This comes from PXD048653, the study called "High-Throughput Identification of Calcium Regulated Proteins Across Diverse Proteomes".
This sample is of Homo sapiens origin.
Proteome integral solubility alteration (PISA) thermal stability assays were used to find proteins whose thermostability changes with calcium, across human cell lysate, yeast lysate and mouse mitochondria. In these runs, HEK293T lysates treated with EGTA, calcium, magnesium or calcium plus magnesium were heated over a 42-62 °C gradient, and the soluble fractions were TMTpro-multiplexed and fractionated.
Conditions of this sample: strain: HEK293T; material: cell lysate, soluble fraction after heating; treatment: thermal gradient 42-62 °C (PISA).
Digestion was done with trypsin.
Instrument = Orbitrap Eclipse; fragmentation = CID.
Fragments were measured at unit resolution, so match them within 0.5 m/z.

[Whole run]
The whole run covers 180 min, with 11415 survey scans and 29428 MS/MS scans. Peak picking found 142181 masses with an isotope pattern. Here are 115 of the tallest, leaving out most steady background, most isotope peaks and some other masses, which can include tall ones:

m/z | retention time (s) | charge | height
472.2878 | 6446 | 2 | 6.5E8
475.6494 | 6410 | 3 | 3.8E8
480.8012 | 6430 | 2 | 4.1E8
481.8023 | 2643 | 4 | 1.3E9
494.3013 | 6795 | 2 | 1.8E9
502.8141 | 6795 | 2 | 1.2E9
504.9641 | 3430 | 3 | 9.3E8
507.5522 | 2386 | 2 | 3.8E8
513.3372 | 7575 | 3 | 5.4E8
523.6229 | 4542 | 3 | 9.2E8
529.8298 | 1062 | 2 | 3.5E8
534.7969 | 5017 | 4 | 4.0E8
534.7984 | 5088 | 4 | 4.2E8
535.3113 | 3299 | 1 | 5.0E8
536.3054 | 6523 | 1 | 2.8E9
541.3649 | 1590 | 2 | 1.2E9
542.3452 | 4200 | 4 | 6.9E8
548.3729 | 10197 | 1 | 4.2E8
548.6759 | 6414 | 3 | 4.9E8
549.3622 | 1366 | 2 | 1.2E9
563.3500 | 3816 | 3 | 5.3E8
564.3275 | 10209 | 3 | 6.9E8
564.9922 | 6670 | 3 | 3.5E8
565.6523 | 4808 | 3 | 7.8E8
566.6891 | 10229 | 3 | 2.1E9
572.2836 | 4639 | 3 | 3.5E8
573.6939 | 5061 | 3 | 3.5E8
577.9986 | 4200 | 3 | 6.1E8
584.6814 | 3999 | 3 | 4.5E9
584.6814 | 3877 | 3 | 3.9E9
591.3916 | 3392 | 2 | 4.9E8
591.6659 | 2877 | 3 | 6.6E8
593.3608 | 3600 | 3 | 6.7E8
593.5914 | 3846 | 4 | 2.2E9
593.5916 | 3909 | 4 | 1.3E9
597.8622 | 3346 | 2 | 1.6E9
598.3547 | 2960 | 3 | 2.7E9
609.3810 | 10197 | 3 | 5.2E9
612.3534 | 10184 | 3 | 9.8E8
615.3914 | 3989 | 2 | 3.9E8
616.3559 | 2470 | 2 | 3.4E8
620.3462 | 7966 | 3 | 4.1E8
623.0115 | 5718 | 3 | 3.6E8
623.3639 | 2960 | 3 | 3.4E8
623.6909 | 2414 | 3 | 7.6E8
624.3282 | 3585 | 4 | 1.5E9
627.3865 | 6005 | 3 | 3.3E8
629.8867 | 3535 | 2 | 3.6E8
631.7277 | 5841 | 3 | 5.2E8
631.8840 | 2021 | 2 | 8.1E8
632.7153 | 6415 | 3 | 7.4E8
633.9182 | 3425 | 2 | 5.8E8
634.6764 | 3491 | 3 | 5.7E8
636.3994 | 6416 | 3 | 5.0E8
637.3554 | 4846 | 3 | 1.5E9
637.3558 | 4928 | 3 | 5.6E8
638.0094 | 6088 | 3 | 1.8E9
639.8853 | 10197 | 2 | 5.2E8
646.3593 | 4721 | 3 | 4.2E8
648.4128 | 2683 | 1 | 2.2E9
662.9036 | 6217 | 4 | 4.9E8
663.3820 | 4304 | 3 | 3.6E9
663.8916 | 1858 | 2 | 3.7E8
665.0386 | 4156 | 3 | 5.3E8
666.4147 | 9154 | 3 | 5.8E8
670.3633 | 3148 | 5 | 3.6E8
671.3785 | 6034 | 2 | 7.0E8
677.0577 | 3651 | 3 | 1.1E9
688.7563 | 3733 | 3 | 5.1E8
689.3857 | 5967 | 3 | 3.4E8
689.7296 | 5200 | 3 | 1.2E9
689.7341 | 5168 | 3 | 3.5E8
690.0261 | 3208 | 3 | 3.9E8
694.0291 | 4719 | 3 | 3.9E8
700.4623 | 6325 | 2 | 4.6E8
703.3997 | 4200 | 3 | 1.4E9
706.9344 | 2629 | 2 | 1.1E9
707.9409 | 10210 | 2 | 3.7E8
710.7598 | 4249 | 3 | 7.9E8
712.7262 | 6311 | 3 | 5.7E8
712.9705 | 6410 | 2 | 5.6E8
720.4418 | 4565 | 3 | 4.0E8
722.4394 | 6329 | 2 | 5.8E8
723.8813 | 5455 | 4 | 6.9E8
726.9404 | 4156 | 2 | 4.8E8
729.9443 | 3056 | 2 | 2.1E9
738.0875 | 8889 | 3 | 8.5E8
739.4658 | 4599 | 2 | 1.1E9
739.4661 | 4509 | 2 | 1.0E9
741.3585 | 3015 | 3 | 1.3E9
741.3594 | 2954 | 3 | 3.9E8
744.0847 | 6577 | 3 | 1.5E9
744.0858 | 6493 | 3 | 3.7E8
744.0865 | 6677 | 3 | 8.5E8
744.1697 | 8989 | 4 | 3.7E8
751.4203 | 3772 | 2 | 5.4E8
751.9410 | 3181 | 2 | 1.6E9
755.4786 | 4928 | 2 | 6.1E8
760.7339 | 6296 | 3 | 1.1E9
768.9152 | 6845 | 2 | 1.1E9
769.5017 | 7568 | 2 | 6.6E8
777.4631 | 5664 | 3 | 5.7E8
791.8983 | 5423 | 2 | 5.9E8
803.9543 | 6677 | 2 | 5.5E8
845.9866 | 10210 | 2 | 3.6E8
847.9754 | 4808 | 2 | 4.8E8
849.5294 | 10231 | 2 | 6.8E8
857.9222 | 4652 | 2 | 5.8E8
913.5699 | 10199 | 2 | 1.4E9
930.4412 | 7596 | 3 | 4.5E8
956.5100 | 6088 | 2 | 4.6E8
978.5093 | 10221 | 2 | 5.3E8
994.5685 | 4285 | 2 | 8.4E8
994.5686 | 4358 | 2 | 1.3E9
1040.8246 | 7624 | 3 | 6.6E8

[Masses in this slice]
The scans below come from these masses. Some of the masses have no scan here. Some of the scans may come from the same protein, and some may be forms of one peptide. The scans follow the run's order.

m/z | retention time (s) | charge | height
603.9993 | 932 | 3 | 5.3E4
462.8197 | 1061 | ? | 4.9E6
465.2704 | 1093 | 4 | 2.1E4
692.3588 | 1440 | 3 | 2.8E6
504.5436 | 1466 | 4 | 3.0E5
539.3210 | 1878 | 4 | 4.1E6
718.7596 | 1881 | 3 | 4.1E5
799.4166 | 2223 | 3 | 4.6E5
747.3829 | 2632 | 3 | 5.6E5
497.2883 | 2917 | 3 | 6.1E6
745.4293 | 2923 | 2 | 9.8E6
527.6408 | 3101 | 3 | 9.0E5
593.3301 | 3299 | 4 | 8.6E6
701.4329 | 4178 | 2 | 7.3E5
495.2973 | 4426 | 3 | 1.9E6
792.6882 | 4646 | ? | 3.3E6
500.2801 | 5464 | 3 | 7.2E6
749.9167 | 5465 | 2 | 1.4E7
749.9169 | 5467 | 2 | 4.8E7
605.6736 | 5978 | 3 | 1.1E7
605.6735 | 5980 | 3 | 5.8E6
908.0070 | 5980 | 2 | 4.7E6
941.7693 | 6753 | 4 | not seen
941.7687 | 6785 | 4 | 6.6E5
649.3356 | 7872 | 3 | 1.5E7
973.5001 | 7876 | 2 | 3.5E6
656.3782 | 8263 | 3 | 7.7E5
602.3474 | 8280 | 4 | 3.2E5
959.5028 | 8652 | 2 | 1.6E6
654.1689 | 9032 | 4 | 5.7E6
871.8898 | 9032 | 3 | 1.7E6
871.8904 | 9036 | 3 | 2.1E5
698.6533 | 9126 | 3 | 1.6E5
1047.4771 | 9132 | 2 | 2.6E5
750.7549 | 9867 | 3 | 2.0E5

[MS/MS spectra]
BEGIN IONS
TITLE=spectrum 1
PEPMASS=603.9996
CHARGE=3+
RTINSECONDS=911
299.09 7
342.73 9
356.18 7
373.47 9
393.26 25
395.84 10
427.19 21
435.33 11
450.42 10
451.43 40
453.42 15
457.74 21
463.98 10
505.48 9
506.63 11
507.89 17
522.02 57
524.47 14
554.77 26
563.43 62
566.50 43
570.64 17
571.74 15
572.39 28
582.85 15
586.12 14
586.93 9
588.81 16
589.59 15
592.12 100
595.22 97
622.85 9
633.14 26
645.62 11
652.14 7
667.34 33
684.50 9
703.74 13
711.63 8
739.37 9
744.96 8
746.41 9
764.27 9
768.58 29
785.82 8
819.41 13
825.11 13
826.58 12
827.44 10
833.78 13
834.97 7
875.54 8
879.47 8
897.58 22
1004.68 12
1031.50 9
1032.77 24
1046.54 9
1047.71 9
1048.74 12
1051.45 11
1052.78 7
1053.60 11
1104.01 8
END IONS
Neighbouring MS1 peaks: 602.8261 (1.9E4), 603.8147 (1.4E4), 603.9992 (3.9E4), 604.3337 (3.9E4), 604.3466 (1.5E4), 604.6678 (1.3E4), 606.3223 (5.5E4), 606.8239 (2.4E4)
Assignments: 451.43 (y1 +K(+304.21)) | 566.50 (y2 +D) | 667.34 (y3 +T) | 768.58 (y4 +T) | 897.58 (y5 +E) | 684.50 (b3 +(+304.21)-IHE) | 457.74 (b5^2 +TQ) | 522.02 (b6^2 +E) | 572.39 (b7^2 +T) | 622.85 (b8^2 +T) | 563.43 (b7-18^2 or y7^2)
Best hit: (+304.21)-IHETQETTDK(+304.21) [very high, 99%]

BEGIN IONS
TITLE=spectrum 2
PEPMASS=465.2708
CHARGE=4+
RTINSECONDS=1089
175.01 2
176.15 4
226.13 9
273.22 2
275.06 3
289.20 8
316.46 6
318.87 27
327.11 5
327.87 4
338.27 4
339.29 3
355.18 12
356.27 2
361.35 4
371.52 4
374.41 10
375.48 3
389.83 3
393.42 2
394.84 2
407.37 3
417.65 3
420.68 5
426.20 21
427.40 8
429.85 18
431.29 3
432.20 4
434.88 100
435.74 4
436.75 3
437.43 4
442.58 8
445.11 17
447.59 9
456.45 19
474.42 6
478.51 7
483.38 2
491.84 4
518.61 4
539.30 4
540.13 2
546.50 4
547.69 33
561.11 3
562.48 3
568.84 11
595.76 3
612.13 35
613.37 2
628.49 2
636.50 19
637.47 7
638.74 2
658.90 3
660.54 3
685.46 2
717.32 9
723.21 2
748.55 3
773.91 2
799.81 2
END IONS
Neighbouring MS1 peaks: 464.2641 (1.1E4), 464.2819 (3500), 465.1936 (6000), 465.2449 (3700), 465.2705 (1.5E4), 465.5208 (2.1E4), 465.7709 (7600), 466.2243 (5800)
Assignments: 289.20 (y2 +NR) | 426.20 (y3 +H) | 539.30 (y4 +I) | 636.50 (y5 +P) | 318.87 (y5^2) | 447.59 (y7^2 +QE) | 434.88 (b2^2 +(+304.21)-MK(+304.21)) | 547.69 (b4^2 +PQ) | 612.13 (b5^2 +E) | 717.32 (b7^2 +PI) | 374.41 (y6-18^2) | 427.40 (y3+i) | 637.47 (y5+i)
Best hit: (+304.21)-MK(+304.21)PQEPIHNR [very high, 99%]

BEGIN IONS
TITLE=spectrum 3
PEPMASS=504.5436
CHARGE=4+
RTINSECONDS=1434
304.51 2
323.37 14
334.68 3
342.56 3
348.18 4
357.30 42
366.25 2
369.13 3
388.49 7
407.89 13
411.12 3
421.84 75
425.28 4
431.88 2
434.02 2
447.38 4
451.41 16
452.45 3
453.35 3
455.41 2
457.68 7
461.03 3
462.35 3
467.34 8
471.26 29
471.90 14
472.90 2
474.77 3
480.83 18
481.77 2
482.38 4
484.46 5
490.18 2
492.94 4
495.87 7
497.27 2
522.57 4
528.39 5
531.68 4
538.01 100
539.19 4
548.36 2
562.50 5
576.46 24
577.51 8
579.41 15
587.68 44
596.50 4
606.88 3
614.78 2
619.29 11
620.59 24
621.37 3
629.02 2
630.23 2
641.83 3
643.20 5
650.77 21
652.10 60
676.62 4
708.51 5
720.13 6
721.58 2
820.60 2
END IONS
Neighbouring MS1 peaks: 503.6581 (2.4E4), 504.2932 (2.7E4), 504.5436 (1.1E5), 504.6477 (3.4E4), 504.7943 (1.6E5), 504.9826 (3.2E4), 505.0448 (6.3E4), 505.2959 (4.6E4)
Assignments: 451.41 (y1 +K(+304.21)) | 538.01 (y6^2) | 587.68 (y7^2 +V) | 652.10 (y8^2 +E) | 480.83 (y9^3 +H) | 447.38 (b2 +(+304.21)-AA) | 357.30 (b4^2 +EH) | 421.84 (b5^2 +E) | 471.26 (b6^2 +V) | 548.36 (a3) | 576.46 (b8^2 or b3) | 452.45 (y1+i)
Best hit: (+304.21)-AAEHEVPLQERK(+304.21) [very high, 99%]

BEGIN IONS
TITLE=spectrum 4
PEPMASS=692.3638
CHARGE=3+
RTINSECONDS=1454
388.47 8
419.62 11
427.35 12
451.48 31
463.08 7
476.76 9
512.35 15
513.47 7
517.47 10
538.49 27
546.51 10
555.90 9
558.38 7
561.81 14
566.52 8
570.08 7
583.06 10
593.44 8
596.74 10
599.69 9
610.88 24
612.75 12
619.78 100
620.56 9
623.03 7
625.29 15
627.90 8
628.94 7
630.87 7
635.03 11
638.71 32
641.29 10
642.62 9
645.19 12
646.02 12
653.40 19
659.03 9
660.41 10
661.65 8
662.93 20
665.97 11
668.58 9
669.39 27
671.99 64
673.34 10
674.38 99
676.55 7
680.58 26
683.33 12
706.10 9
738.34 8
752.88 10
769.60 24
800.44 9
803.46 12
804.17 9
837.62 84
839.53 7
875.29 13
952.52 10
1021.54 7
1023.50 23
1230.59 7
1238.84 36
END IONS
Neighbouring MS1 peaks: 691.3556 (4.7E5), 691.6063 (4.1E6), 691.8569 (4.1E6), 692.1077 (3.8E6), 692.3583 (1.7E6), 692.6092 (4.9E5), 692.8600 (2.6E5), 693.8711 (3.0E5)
Assignments: 451.48 (y1 +K(+304.21)) | 538.49 (y2 +S) | 837.62 (y5 +PDS) | 419.62 (y5^2) | 463.08 (y6^2 +S) | 566.52 (b3 +(+304.21)-SSS) | 839.53 (b6 +GES) | 952.52 (b7 +L) | 476.76 (b7^2) | 1023.50 (b8 +A) | 512.35 (b8^2) | 1238.84 (b10 +QS) | 619.78 (b10^2) | 668.58 (b11^2 +P) | 769.60 (b13^2 +DS) | 804.17 (b14-18^2)
Best hit: (+304.21)-SSSGESLAQSPDSSK(+304.21) [very high, 99%]

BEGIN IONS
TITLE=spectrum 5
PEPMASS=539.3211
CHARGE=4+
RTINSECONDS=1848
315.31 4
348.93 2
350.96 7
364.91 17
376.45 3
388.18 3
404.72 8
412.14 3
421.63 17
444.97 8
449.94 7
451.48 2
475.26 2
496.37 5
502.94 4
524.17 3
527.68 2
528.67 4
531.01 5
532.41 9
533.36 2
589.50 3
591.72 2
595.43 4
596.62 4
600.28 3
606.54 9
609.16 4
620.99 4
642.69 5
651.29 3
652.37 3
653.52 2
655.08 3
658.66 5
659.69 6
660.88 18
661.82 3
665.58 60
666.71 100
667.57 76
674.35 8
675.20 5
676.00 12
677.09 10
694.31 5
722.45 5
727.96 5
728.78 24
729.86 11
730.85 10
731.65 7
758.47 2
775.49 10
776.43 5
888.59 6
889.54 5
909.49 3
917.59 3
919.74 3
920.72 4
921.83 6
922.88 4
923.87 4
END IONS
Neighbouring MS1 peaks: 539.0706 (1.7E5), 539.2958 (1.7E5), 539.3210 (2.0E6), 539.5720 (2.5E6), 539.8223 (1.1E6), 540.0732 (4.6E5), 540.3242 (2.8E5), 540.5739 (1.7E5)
Assignments: 496.37 (y4) | 595.43 (y5 +V) | 694.31 (y6 +V) | 674.35 (y12^2) | 404.72 (b2^2 +(+304.21)-AK(+304.21)) | 666.71 (b7^2) | 606.54 (b12^3) | 660.88 (b13^3 +Y)
Best hit: (+304.21)-AK(+304.21)PGDRVQVVGTYR [high, 90%]

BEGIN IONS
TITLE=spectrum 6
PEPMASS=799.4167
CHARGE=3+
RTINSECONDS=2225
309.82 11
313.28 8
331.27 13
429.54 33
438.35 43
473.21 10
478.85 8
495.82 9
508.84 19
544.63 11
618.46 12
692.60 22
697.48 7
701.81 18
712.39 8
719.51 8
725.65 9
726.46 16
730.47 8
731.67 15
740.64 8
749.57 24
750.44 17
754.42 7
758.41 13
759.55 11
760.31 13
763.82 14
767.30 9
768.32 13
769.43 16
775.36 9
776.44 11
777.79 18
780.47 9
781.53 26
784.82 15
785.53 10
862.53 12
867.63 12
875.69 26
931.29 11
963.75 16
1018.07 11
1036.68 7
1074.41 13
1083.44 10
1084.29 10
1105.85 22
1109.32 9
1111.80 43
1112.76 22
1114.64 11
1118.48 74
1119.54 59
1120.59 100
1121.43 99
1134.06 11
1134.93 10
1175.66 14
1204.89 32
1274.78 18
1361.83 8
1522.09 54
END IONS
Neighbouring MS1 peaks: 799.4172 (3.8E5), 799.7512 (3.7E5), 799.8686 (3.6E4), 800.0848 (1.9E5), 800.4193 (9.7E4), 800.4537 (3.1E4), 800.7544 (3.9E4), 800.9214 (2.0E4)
Assignments: 331.27 (y2 +RR) | 618.46 (y5 +TGE) | 309.82 (y5^2) | 875.69 (y7 +QE) | 438.35 (y7^2) | 478.85 (y13^3) | 768.32 (y14^2 +T) | 931.29 (y18^2) | 1018.07 (y20^2 +SS) | 692.60 (b5) | 749.57 (b6 +G) | 862.53 (b7 +L) | 963.75 (b8 +T) | 1105.85 (b10 +AA) | 1204.89 (b11 +V) | 1522.09 (b14 +TTD) | 1111.80 (b20^2) | 313.28 (y2-18) | 730.47 (y6-17) | 1274.78 (y11-17) | 731.67 (b6-18)
Best hit: (+304.21)-GSSGVGLTAAVTTDQETGERR [very high, 99%]

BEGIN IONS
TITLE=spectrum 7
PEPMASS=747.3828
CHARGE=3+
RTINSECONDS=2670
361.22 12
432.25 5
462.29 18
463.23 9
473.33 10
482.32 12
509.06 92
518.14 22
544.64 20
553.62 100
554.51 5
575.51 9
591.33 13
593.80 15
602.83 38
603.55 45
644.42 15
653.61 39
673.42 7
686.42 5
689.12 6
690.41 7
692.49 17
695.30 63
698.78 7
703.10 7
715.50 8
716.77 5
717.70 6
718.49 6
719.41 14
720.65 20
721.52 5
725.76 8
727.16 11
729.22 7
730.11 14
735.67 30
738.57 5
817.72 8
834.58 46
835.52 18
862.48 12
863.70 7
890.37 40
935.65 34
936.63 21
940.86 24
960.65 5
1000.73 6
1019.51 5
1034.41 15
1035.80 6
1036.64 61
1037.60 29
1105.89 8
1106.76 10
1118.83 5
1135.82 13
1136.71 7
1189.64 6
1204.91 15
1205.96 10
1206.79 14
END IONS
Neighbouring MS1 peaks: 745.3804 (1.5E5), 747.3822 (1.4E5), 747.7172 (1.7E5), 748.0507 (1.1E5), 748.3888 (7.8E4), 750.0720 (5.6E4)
Against scan 6, the neutral mass is about 156.10 Da lighter. Shared peaks include that scan's b5, b7, b10 and b11. Moved by the same mass: that scan's y5 to 462.29 (y4 here), y7 to 719.41 (y6 here).
Assignments: 361.22 (y3 +GER) | 462.29 (y4 +T) | 591.33 (y5 +E) | 719.41 (y6 +Q) | 834.58 (y7 +D) | 935.65 (y8 +T) | 1036.64 (y9 +T) | 1135.82 (y10 +V) | 1206.79 (y11 +A) | 692.49 (b5) | 862.48 (b7 +GL) | 1105.89 (b10 +TAA) | 553.62 (b10^2) | 1204.91 (b11 +V) | 602.83 (b11^2) | 653.61 (b12^2 +T) | 890.37 (b16^2) | 940.86 (b17^2 +T) | 1019.51 (y9-17) | 575.51 (b4-18) | 544.64 (b10-18^2) | 695.30 (b13-18^2) | 835.52 (y7+i) | 936.63 (y8+i) | 1037.60 (y9+i) | 1136.71 (y10+i) | 1205.96 (b11+i)
Best hit: (+304.21)-GSSGVGLTAAVTTDQETGER [very high, 99%]

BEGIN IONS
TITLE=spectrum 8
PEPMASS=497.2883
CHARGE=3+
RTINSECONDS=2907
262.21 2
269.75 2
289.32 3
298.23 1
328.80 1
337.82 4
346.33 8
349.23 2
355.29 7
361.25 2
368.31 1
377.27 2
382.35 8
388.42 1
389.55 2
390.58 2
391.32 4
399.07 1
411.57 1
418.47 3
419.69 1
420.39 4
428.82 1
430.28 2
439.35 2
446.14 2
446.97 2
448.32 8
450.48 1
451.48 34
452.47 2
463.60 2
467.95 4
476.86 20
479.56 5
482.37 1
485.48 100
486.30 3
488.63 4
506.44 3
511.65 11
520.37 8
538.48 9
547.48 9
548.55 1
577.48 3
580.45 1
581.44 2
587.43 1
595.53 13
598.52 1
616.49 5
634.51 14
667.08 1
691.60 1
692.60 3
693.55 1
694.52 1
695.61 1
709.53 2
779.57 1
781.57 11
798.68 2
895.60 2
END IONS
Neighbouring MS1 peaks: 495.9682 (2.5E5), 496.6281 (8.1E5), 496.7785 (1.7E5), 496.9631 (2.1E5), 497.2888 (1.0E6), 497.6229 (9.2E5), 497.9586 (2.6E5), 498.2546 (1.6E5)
Assignments: 451.48 (y1 +K(+304.21)) | 538.48 (y2 +S) | 595.53 (y3 +G) | 355.29 (y4^2 +N) | 418.47 (b1 +(+304.21)-L) | 547.48 (b2 +E) | 634.51 (b3 +S) | 781.57 (b4 +F) | 391.32 (b4^2) | 448.32 (b5^2 +N) | 476.86 (b6^2 +G) | 577.48 (y3-18) | 346.33 (y4-18^2) | 616.49 (b3-18) | 382.35 (b4-18^2) | 467.95 (b6-18^2) | 511.65 (b7-18^2) | 520.37 (b7^2 or y2-18) | 452.47 (y1+i) | 548.55 (b2+i)
Best hit: (+304.21)-LESFNGSK(+304.21) [very high, 99%]

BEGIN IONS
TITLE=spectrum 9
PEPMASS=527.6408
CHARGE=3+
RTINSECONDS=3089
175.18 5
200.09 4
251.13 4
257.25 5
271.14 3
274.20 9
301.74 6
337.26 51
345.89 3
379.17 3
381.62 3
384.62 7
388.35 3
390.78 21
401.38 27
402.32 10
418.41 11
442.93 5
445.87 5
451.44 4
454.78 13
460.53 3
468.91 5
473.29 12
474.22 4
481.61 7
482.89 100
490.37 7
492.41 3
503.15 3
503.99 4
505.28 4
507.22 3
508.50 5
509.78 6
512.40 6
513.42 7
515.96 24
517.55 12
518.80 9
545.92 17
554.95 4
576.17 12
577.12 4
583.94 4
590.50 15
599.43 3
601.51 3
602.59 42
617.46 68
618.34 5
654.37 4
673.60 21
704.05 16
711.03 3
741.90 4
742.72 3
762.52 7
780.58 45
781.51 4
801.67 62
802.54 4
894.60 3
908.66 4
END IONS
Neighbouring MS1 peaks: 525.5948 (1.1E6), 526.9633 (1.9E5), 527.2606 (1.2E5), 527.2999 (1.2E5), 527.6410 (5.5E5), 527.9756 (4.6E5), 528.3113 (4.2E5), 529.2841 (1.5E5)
Assignments: 175.18 (y1 +R) | 274.20 (y2 +V) | 402.32 (y3 +Q) | 473.29 (y4 +A) | 617.46 (y6 +SG) | 780.58 (y7 +Y) | 390.78 (y7^2) | 908.66 (y8 +Q) | 454.78 (y8^2) | 490.37 (y9^2 +A) | 418.41 (b1 +(+304.21)-L) | 602.59 (b3 +IA) | 673.60 (b4 +A) | 337.26 (b4^2) | 801.67 (b5 +Q) | 401.38 (b5^2) | 482.89 (b6^2 +Y) | 554.95 (b8^2 +SG) | 590.50 (b9^2 +A) | 704.05 (b11^2 +QV) | 512.40 (y5-18) | 762.52 (y7-18) | 545.92 (b8-18^2) | 517.55 (b7-18^2 or y10-17^2) | 474.22 (y4+i) | 618.34 (y6+i) | 781.51 (y7+i) | 802.54 (b5+i)
Best hit: (+304.21)-LIAAQYSGAQVR [very high, 99%]

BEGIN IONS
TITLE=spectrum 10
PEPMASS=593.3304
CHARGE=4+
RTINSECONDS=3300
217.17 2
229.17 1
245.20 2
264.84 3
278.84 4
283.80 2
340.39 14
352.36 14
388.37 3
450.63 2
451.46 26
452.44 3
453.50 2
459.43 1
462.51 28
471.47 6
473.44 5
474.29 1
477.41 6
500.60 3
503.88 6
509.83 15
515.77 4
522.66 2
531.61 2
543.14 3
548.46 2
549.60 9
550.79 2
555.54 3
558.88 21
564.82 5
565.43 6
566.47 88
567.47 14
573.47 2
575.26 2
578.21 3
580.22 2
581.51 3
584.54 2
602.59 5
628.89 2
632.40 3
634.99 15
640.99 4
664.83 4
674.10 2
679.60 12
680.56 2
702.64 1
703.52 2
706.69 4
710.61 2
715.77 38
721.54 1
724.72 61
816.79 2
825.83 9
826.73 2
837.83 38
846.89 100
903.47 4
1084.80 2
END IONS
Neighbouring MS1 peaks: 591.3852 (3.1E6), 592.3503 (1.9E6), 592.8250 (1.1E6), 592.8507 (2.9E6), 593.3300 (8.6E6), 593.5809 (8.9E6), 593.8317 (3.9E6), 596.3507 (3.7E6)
Assignments: 451.46 (y1 +K(+304.21)) | 566.47 (y2 +D) | 283.80 (y2^2) | 679.60 (y3 +I) | 340.39 (y3^2) | 462.51 (y5^2 +PF) | 825.83 (y12^2) | 477.41 (b2 +(+304.21)-AT) | 721.54 (b4 +PM(+15.99)) | 674.10 (b10^2) | 724.72 (b11^2 +T) | 846.89 (b13^2 +PF) | 548.46 (y2-18) | 549.60 (y2-17) | 715.77 (b11-18^2) | 837.83 (b13-18^2) | 452.44 (y1+i) | 550.79 (y2-17+i) | 567.47 (y2+i) | 680.56 (y3+i)
Best hit: (+304.21)-ATPM(+15.99)PSRPSTTPFIDK(+304.21) [very high, 99%]

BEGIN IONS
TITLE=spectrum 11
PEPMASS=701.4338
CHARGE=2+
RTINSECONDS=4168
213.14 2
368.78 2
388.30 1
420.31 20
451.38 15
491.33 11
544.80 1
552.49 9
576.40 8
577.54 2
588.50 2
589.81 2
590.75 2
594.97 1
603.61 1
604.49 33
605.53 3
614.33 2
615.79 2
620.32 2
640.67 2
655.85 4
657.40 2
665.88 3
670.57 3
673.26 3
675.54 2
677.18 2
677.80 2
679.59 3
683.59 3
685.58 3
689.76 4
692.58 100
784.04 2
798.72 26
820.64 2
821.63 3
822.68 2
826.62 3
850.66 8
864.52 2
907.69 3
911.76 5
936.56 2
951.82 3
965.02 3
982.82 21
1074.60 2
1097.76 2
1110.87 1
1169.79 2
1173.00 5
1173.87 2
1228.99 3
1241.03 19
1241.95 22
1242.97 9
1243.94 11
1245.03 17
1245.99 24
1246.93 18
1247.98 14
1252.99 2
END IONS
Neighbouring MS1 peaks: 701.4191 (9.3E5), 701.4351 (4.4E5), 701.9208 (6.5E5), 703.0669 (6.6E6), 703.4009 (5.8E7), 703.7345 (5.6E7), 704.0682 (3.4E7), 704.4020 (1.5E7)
Assignments: 451.38 (y1 +K(+304.21)) | 552.49 (y2 +T) | 798.72 (y4 +VF) | 911.76 (y5 +I) | 982.82 (y6 +A) | 420.31 (b1 +(+304.21)-D) | 491.33 (b2 +A) | 604.49 (b3 +I) | 850.66 (b5 +VF) | 951.82 (b6 +T) | 685.58 (b4-18) | 576.40 (a3) | 692.58 (prec-18^2) | 605.53 (b3+i)
Best hit: (+304.21)-DAIVFTK(+304.21) [moderate, 75%] / (+304.21)-DALVFTK(+304.21) [very low, 10%]

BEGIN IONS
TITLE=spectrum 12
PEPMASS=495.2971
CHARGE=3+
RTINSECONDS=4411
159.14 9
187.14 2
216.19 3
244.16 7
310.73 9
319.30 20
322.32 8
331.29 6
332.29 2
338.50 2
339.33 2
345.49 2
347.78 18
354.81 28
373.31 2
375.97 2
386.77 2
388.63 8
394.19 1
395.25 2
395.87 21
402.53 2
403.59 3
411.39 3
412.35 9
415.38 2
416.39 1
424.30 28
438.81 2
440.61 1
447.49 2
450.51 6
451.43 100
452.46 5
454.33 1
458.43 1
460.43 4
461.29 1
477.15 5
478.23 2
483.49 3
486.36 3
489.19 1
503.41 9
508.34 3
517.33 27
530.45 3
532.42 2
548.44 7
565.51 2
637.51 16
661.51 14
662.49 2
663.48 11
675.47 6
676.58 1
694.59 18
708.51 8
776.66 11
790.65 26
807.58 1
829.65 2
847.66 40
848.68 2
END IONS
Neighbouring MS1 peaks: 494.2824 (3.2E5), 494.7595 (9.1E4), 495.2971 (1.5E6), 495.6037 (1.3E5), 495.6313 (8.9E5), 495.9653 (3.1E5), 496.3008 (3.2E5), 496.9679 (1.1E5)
Assignments: 451.43 (y1 +K(+304.21)) | 637.51 (y2 +W) | 319.30 (y2^2) | 694.59 (y3 +G) | 347.78 (y3^2) | 412.35 (y4^2 +E) | 447.49 (b2 +(+304.21)-AA) | 548.44 (b3 +T) | 661.51 (b4 +L) | 331.29 (b4^2) | 790.65 (b5 +E) | 395.87 (b5^2) | 847.66 (b6 +G) | 424.30 (b6^2) | 517.33 (b7^2 +W) | 530.45 (b3-18) | 322.32 (b4-18^2) | 508.34 (b7-18^2) | 159.14 (imm W) | 452.46 (y1+i) | 662.49 (b4+i) | 848.68 (b6+i)
Best hit: (+304.21)-AATLEGWK(+304.21) [very high, 99%]

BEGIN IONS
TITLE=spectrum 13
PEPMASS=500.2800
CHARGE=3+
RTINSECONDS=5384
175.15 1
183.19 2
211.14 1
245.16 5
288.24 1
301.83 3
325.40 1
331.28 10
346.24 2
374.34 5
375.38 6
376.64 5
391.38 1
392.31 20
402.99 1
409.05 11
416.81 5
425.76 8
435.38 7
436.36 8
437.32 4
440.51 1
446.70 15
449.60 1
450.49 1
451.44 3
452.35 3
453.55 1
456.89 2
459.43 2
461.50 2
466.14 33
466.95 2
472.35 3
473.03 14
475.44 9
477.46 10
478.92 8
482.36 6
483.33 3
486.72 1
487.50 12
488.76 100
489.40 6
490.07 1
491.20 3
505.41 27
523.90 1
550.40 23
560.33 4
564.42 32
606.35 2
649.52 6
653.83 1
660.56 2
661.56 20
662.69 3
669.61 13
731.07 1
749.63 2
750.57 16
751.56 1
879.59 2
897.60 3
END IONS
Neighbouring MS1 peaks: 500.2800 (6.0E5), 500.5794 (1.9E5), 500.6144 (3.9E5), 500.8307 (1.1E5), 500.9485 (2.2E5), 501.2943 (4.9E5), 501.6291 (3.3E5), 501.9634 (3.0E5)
Assignments: 435.38 (y3 +FIR) | 550.40 (y4 +D) | 649.52 (y5 +V) | 750.57 (y6 +T) | 897.60 (y7 +M(+15.99)) | 392.31 (b1 +(+304.21)-S) | 505.41 (b2 +I) | 749.63 (b4 +PM(+15.99)) | 425.76 (b5^2 +T) | 475.44 (b6^2 +V) | 606.35 (b8^2 +DF) | 488.76 (y8-18^2) | 487.50 (b2-18) | 416.81 (b5-18^2) | 466.14 (b6-18^2) | 477.46 (a2) | 751.56 (y6+i)
Best hit: (+304.21)-SIPM(+15.99)TVDFIR [very high, 99%]

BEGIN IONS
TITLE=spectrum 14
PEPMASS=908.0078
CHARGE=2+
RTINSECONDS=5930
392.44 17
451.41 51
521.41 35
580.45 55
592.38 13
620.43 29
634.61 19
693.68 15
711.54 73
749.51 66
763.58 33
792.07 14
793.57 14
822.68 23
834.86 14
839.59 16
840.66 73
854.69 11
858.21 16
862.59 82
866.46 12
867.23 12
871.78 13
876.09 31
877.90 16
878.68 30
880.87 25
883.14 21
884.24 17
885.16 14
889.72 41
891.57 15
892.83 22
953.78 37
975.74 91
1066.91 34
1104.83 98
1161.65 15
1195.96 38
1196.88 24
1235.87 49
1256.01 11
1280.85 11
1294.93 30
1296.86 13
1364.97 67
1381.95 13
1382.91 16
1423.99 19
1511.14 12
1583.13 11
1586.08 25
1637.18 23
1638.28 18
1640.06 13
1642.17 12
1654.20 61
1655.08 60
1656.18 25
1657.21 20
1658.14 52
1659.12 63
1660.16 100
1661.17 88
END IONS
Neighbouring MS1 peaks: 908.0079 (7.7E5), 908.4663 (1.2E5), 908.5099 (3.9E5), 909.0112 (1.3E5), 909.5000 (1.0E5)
Assignments: 451.41 (y1 +K(+304.21)) | 580.45 (y2 +E) | 711.54 (y3 +M) | 840.66 (y4 +E) | 953.78 (y5 +L) | 1066.91 (y6 +L) | 1195.96 (y7 +E) | 1294.93 (y8 +V) | 1423.99 (y9 +E) | 392.44 (b1 +(+304.21)-S) | 521.41 (b2 +E) | 620.43 (b3 +V) | 749.51 (b4 +E) | 862.59 (b5 +L) | 975.74 (b6 +L) | 1104.83 (b7 +E) | 1235.87 (b8 +M) | 1364.97 (b9 +E) | 693.68 (y3-18) | 822.68 (y4-18) | 592.38 (a3) | 1196.88 (y7+i)
Best hit: (+304.21)-SEVELLEMEK(+304.21) [very high, 99%]

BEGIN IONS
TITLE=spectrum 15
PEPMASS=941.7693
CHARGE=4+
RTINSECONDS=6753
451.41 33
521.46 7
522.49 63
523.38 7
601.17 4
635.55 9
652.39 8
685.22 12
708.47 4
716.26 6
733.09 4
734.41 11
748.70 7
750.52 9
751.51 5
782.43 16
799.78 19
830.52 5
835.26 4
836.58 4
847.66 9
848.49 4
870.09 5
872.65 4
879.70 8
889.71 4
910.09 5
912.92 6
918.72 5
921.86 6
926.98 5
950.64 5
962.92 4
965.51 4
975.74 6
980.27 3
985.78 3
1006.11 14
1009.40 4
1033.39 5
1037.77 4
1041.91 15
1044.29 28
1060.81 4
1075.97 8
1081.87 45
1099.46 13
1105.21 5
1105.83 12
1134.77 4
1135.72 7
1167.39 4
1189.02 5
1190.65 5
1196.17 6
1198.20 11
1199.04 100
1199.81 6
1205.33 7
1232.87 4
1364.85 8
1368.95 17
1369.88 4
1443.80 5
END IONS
Assignments: 451.41 (y1 +K(+304.21)) | 522.49 (y2 +A) | 635.55 (y3 +I) | 750.52 (y4 +D) | 879.70 (y5 +E) | 950.64 (y6 +A) | 1037.77 (y7 +S) | 1368.95 (y10 +PSF) | 685.22 (y10^2) | 1167.39 (y16^2) | 652.39 (b9^2) | 782.43 (b11^2 +QM) | 1041.91 (b13^2 +SK(+304.21)) | 1099.46 (b14^2 +D) | 1134.77 (b15^2 +A) | 1199.04 (b16^2 +Q) | 799.78 (b16^3) | 1044.29 (b23^3) | 1081.87 (b24^3 +I) | 523.38 (y2+i) | 751.51 (y4+i) | 1369.88 (y10+i)
Best hit: TVLIAC(+57.02)NVK(+304.21)QMSK(+304.21)DAQPSFSAEDIAK(+304.21) [very high, 99%]

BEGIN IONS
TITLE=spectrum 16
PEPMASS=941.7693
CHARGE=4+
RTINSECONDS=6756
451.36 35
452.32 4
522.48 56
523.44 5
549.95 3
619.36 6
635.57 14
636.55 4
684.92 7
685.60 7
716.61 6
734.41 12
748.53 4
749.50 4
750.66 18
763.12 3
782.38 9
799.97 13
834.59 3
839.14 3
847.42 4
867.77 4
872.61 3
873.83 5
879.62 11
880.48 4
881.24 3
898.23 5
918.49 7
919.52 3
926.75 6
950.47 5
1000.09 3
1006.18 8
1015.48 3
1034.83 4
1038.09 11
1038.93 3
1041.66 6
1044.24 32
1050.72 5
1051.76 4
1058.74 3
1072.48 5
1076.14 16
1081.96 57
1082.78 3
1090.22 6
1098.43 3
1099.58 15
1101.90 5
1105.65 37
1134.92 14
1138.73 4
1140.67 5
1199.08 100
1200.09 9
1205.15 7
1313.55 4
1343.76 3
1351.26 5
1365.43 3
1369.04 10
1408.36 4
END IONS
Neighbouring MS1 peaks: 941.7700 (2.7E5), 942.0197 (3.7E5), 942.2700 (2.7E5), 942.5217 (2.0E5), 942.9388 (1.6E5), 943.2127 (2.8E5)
The same precursor as scan 15 and at about the same time. The peaks in common include scan 15's b16^2, b23^3, b24^3, y1, y2, y3, y4 and y5.
Assignments: 451.36 (y1 +K(+304.21)) | 522.48 (y2 +A) | 635.57 (y3 +I) | 750.66 (y4 +D) | 879.62 (y5 +E) | 1101.90 (y15^2) | 716.61 (b10^2) | 782.38 (b11^2 +M) | 1041.66 (b13^2 +SK(+304.21)) | 1134.92 (b15^2 +DA) | 1199.08 (b16^2 +Q) | 1044.24 (b23^3) | 1081.96 (b24^3 +I) | 1105.65 (b25^3 +A) | 1099.58 (b14^2 or b25-18^3) | 452.32 (y1+i) | 523.44 (y2+i) | 880.48 (y5+i)
Best hit: TVLIAC(+57.02)NVK(+304.21)QMSK(+304.21)DAQPSFSAEDIAK(+304.21) [very high, 99%]

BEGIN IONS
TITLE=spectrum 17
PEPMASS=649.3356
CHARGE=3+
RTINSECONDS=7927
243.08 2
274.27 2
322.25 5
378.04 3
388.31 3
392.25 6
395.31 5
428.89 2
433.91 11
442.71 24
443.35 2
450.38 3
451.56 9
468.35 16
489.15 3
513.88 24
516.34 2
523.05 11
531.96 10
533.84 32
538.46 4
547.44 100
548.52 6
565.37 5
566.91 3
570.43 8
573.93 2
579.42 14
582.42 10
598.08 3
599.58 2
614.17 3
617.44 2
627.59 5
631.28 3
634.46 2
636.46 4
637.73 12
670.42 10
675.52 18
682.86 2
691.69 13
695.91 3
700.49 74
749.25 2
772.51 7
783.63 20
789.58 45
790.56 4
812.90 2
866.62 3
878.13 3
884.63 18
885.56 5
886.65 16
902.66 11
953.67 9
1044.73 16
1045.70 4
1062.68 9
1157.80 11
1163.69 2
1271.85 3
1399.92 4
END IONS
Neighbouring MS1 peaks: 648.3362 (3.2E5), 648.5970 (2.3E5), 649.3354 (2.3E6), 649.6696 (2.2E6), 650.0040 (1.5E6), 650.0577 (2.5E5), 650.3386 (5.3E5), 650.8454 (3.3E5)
Assignments: 322.25 (y2 +FR) | 450.38 (y3 +Q) | 547.44 (y4 +P) | 274.27 (y4^2) | 675.52 (y5 +Q) | 789.58 (y6 +N) | 395.31 (y6^2) | 902.66 (y7 +I) | 1062.68 (y8 +C(+57.02)) | 531.96 (y8^2) | 1163.69 (y9 +T) | 582.42 (y9^2) | 670.42 (b2 +(+304.21)-W(+31.99)F) | 783.63 (b3 +L) | 884.63 (b4 +T) | 1044.73 (b5 +C(+57.02)) | 1157.80 (b6 +I) | 579.42 (b6^2) | 1271.85 (b7 +N) | 636.46 (b7^2) | 1399.92 (b8 +Q) | 700.49 (b8^2) | 749.25 (b9^2 +P) | 886.65 (b11^2 +QF) | 772.51 (y6-17) | 866.62 (b4-18) | 570.43 (b6-18^2) | 627.59 (b7-18^2) | 691.69 (b8-18^2) | 523.05 (b5^2 or y8-18^2) | 548.52 (y4+i) | 790.56 (y6+i) | 885.56 (b4+i) | 1045.70 (b5+i)
Best hit: (+304.21)-W(+31.99)FLTC(+57.02)INQPQFR [high, 90%]

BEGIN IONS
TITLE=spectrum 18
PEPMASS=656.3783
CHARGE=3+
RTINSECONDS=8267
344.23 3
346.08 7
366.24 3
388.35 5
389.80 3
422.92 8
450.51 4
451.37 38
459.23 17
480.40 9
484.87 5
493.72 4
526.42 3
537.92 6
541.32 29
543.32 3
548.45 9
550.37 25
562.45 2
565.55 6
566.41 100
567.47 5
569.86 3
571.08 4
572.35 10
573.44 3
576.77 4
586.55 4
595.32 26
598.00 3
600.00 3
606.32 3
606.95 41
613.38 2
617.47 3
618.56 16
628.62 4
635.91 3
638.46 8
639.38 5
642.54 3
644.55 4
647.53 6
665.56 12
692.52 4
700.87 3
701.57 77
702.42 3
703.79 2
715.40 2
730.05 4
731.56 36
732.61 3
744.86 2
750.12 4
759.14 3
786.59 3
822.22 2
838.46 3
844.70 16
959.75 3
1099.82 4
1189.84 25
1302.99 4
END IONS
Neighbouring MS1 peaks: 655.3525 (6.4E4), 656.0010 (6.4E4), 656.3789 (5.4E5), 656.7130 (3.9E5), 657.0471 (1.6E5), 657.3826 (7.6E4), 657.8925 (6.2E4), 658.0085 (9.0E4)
Assignments: 451.37 (y1 +K(+304.21)) | 566.41 (y2 +D) | 665.56 (y3 +V) | 562.45 (y7^2) | 618.56 (b3 +(+304.21)-VDV) | 731.56 (b4 +I) | 844.70 (b5 +L) | 422.92 (b5^2) | 959.75 (b6 +D) | 480.40 (b6^2) | 537.92 (b7^2 +D) | 1189.84 (b8 +D) | 595.32 (b8^2) | 1302.99 (b9 +L) | 701.57 (b10^2 +V) | 759.14 (b11^2 +D) | 548.45 (y2-18) | 647.53 (y3-18) | 567.47 (y2+i) | 732.61 (b4+i)
Best hit: (+304.21)-VDVILDDDLVDK(+304.21) [very high, 99%]

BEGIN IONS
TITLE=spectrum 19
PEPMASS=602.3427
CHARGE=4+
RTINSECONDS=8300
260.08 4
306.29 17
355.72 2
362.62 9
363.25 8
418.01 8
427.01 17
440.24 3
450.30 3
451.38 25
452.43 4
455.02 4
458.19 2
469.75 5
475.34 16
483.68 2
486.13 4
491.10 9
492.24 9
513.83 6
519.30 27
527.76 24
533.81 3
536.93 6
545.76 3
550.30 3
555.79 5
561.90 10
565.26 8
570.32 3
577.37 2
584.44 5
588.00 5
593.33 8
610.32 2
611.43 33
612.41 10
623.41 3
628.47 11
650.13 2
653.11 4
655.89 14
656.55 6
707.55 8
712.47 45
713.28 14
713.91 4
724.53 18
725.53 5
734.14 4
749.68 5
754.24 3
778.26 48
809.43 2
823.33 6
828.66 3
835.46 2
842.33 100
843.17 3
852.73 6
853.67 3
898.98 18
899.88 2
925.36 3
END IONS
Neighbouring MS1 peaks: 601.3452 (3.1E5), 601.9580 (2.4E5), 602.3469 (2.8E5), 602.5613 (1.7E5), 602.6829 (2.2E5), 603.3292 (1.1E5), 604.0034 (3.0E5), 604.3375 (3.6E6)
Assignments: 451.38 (y1 +K(+304.21)) | 611.43 (y2 +C(+57.02)) | 306.29 (y2^2) | 724.53 (y3 +I) | 427.01 (y4^2 +Q) | 655.89 (b9^2) | 712.47 (b10^2 +L) | 778.26 (b11^2 +M) | 842.33 (b12^2 +Q) | 898.98 (b13^2 +I) | 593.33 (y2-18) | 452.43 (y1+i) | 612.41 (y2+i)
Best hit: (+304.21)-RYTISSALNLMQIC(+57.02)K(+304.21) [very high, 98%]

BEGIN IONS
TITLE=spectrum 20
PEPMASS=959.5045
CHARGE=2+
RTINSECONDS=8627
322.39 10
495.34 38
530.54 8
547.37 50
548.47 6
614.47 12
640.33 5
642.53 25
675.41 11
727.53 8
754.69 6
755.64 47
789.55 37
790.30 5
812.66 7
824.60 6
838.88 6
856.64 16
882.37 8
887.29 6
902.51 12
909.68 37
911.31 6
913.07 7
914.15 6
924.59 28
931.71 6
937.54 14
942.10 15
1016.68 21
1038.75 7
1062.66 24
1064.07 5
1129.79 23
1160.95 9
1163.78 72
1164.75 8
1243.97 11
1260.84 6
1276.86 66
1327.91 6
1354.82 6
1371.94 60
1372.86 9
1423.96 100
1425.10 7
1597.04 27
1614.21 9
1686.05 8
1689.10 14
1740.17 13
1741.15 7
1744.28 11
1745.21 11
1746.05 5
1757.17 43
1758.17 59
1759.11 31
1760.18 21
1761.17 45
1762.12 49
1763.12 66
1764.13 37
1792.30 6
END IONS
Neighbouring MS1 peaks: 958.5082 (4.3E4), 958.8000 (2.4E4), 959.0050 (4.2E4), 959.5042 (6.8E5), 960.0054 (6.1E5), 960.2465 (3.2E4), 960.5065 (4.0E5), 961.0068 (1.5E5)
Relative to scan 17, the neutral mass is about 27.99 Da lighter. Recurring here: scan 17's y2, y4, y5, y6, y7, y8 and y9. Moved by the same mass: that scan's b2 to 642.53, b3 to 755.64, b4 to 856.64, b5 to 1016.68, b6 to 1129.79.
Assignments: 322.39 (y2 +FR) | 547.37 (y4 +PQ) | 675.41 (y5 +Q) | 789.55 (y6 +N) | 902.51 (y7 +I) | 1062.66 (y8 +C(+57.02)) | 1163.78 (y9 +T) | 1276.86 (y10 +L) | 1423.96 (y11 +F) | 495.34 (b1 +(+304.21)-W(+3.99)) | 642.53 (b2 +F) | 755.64 (b3 +L) | 856.64 (b4 +T) | 1016.68 (b5 +C(+57.02)) | 1129.79 (b6 +I) | 1243.97 (b7 +N) | 1371.94 (b8 +Q) | 1597.04 (b10 +PQ) | 530.54 (y4-17) | 1354.82 (b8-17) | 614.47 (a2) | 727.53 (a3) | 548.47 (y4+i) | 1164.75 (y9+i) | 1372.86 (b8+i) | 1425.10 (y11+i)
Best hit: (+304.21)-W(+3.99)FLTC(+57.02)INQPQFR [high, 90%]

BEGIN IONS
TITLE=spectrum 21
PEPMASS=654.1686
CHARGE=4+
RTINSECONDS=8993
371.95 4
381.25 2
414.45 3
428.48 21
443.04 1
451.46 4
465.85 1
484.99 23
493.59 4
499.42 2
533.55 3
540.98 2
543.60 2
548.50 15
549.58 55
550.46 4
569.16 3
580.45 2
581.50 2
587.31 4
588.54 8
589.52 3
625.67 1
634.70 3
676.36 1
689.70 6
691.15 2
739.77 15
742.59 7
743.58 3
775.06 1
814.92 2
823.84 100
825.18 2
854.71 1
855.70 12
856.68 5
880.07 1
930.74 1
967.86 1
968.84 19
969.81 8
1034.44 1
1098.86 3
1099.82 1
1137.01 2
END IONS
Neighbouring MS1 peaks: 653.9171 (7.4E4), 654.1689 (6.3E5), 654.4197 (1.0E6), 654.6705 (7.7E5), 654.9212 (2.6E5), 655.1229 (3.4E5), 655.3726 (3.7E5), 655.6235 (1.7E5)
Assignments: 451.46 (y1 +K(+304.21)) | 548.50 (y2 +P) | 739.77 (y8^2) | 823.84 (y10^2 +PA) | 549.58 (y10^3) | 588.54 (b3 +(+304.21)-GLL) | 742.59 (b5 +PG) | 855.70 (b6 +L) | 428.48 (b6^2) | 968.84 (b7 +L) | 484.99 (b7^2) | 533.55 (b8^2 +P) | 569.16 (b9^2 +A) | 589.52 (b3+i) | 743.58 (b5+i) | 856.68 (b6+i) | 969.81 (b7+i)
Best hit: (+304.21)-GLLPGLLPAPADK(+304.21)LTPK(+304.21) [very high, 99%]

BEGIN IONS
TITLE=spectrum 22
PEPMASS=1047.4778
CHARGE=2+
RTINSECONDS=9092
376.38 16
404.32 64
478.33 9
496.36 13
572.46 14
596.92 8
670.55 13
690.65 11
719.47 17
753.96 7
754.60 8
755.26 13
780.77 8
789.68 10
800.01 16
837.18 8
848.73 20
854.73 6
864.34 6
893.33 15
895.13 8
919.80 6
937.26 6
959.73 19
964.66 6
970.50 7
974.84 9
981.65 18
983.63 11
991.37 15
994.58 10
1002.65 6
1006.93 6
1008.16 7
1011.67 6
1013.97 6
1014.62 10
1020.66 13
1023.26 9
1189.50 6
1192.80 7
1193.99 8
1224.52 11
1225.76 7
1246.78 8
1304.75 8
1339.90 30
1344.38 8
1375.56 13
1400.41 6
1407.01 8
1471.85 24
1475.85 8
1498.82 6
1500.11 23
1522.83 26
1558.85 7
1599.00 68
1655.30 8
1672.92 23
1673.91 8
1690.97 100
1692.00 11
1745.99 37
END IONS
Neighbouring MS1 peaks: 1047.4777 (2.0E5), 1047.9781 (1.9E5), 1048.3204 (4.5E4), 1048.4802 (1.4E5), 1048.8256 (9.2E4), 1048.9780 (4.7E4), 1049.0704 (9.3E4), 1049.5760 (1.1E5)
Assignments: 496.36 (y4) | 755.26 (y6 +C(+57.02)V) | 959.73 (y8 +GF) | 1189.50 (y10 +DD) | 1246.78 (y11 +G) | 1375.56 (y12 +E) | 1522.83 (y13 +F) | 1690.97 (y15 +PA) | 404.32 (b1 +(+304.21)-V) | 572.46 (b3 +PA) | 719.47 (b4 +F) | 848.73 (b5 +E) | 1020.66 (b7 +GD) | 1192.80 (b9 +DG) | 1339.90 (b10 +F) | 1599.00 (b12 +C(+57.02)V) | 1745.99 (b13 +F) | 478.33 (y4-18) | 1672.92 (y15-18) | 1002.65 (b7-18) | 376.38 (a1) | 1471.85 (a11) | 1692.00 (y15+i)
Best hit: (+304.21)-VPAFEGDDGFC(+57.02)VFESN [very high, 99%]

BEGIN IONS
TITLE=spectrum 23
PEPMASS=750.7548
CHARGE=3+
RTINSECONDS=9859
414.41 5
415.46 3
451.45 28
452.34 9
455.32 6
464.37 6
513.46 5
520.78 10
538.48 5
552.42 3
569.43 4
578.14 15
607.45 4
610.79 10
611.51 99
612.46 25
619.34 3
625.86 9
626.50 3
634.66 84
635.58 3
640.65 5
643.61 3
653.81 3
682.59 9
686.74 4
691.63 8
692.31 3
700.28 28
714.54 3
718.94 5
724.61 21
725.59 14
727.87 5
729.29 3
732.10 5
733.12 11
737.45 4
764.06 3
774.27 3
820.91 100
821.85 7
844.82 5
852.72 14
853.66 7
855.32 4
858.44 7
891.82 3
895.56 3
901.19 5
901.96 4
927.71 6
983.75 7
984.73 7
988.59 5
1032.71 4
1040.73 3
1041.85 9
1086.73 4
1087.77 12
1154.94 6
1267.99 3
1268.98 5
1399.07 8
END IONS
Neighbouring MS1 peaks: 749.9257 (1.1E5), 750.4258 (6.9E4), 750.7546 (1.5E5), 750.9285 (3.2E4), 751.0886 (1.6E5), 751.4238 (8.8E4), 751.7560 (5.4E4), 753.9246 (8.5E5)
Compared with scan 19, the neutral mass is about 156.10 Da lighter. Recurring here: scan 19's y1, y2 and y3. Shifted by that mass, divided by the ion's charge: scan 19's b9^2 to 578.14 (b8^2 here), b10^2 to 634.66 (b9^2 here), b11^2 to 700.28 (b10^2 here), b12^2 to 764.06 (b11^2 here), b13^2 to 820.91 (b12^2 here).
Assignments: 451.45 (y1 +K(+304.21)) | 611.51 (y2 +C(+57.02)) | 724.61 (y3 +I) | 852.72 (y4 +Q) | 983.75 (y5 +M) | 569.43 (b2 +(+304.21)-YT) | 682.59 (b3 +I) | 927.71 (b6 +SSA) | 1040.73 (b7 +L) | 520.78 (b7^2) | 1154.94 (b8 +N) | 578.14 (b8^2) | 1267.99 (b9 +L) | 634.66 (b9^2) | 700.28 (b10^2 +M) | 764.06 (b11^2 +Q) | 820.91 (b12^2 +I) | 452.34 (y1+i) | 612.46 (y2+i) | 853.66 (y4+i)
Best hit: (+304.21)-YTISSALNLMQIC(+57.02)K(+304.21) [very high, 99%]

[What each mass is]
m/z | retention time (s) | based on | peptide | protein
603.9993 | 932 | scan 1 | (+304.21)-IHETQETTDK(+304.21) | MORC3
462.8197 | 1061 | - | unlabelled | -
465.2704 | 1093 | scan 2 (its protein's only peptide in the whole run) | (+304.21)-MK(+304.21)PQEPIHNR | MTMR2 (rests on one peptide)
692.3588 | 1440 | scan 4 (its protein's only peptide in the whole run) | (+304.21)-SSSGESLAQSPDSSK(+304.21) | CCSER2 (rests on one peptide)
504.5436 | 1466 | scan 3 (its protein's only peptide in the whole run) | (+304.21)-AAEHEVPLQERK(+304.21) | RELCH (rests on one peptide)
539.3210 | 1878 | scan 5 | (+304.21)-AK(+304.21)PGDRVQVVGTYR | MCM3
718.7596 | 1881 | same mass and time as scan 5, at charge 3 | (+304.21)-AK(+304.21)PGDRVQVVGTYR | MCM3
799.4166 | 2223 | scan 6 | (+304.21)-GSSGVGLTAAVTTDQETGERR | MCM3
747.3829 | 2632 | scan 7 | (+304.21)-GSSGVGLTAAVTTDQETGER | MCM3
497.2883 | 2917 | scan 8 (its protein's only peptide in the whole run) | (+304.21)-LESFNGSK(+304.21) | BABAM1 (rests on one peptide)
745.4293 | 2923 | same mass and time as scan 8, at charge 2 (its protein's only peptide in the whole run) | (+304.21)-LESFNGSK(+304.21) | BABAM1 (rests on one peptide)
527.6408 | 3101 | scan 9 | (+304.21)-LIAAQYSGAQVR | EEF1G
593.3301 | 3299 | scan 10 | (+304.21)-ATPM(+15.99)PSRPSTTPFIDK(+304.21) | MAP4
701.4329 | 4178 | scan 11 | (+304.21)-DAIVFTK(+304.21) (I or L uncertain) | MORC3 (or a close relative)
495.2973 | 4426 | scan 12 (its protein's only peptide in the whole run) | (+304.21)-AATLEGWK(+304.21) | NUP107 (rests on one peptide)
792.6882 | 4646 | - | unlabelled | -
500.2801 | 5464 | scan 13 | (+304.21)-SIPM(+15.99)TVDFIR | HPRT1
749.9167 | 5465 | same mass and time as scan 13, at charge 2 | (+304.21)-SIPM(+15.99)TVDFIR | HPRT1
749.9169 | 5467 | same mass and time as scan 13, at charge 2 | (+304.21)-SIPM(+15.99)TVDFIR | HPRT1
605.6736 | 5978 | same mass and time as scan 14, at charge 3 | (+304.21)-SEVELLEMEK(+304.21) | MORC3
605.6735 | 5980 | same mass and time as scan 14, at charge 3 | (+304.21)-SEVELLEMEK(+304.21) | MORC3
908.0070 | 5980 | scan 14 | (+304.21)-SEVELLEMEK(+304.21) | MORC3
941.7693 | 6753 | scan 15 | TVLIAC(+57.02)NVK(+304.21)QMSK(+304.21)DAQPSFSAEDIAK(+304.21) | MCM3
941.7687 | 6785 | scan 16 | TVLIAC(+57.02)NVK(+304.21)QMSK(+304.21)DAQPSFSAEDIAK(+304.21) | MCM3
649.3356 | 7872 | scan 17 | (+304.21)-W(+31.99)FLTC(+57.02)INQPQFR | EEF1G
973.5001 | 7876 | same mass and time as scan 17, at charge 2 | (+304.21)-W(+31.99)FLTC(+57.02)INQPQFR | EEF1G
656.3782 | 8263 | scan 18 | (+304.21)-VDVILDDDLVDK(+304.21) | MCM3
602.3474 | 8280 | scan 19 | (+304.21)-RYTISSALNLMQIC(+57.02)K(+304.21) | RPP30
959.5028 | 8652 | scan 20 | (+304.21)-W(+3.99)FLTC(+57.02)INQPQFR | EEF1G
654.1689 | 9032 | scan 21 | (+304.21)-GLLPGLLPAPADK(+304.21)LTPK(+304.21) | EDC4
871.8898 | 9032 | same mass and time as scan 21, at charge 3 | (+304.21)-GLLPGLLPAPADK(+304.21)LTPK(+304.21) | EDC4
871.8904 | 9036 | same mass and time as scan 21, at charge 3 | (+304.21)-GLLPGLLPAPADK(+304.21)LTPK(+304.21) | EDC4
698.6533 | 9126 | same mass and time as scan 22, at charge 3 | (+304.21)-VPAFEGDDGFC(+57.02)VFESN | EEF1G
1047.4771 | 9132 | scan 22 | (+304.21)-VPAFEGDDGFC(+57.02)VFESN | EEF1G
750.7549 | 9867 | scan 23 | (+304.21)-YTISSALNLMQIC(+57.02)K(+304.21) | RPP30

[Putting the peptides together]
- Scans 1, 11 and 14: 3 peptides of MORC family CW-type zinc finger protein 3 (MORC3, Q14149). These scans cover residues 114-120, 678-687 and 835-844 of its 939 residues. 1 of the peptides could also come from a close relative.
- Scans 5, 6, 7, 15, 16 and 18: 5 peptides of DNA replication licensing factor MCM3 (MCM3, P25205). These scans cover residues 217-242, 258-283 and 372-392 of its 808 residues.
- Scans 9, 17, 20 and 22: 3 peptides of Elongation factor 1-gamma (EEF1G, P26641). These scans cover residues 19-30, 58-73 and 190-201 of its 437 residues.
- Scans 19 and 23: 2 peptides of Ribonuclease P protein subunit p30 (RPP30, P78346). These scans cover residues 167-181 of its 268 residues.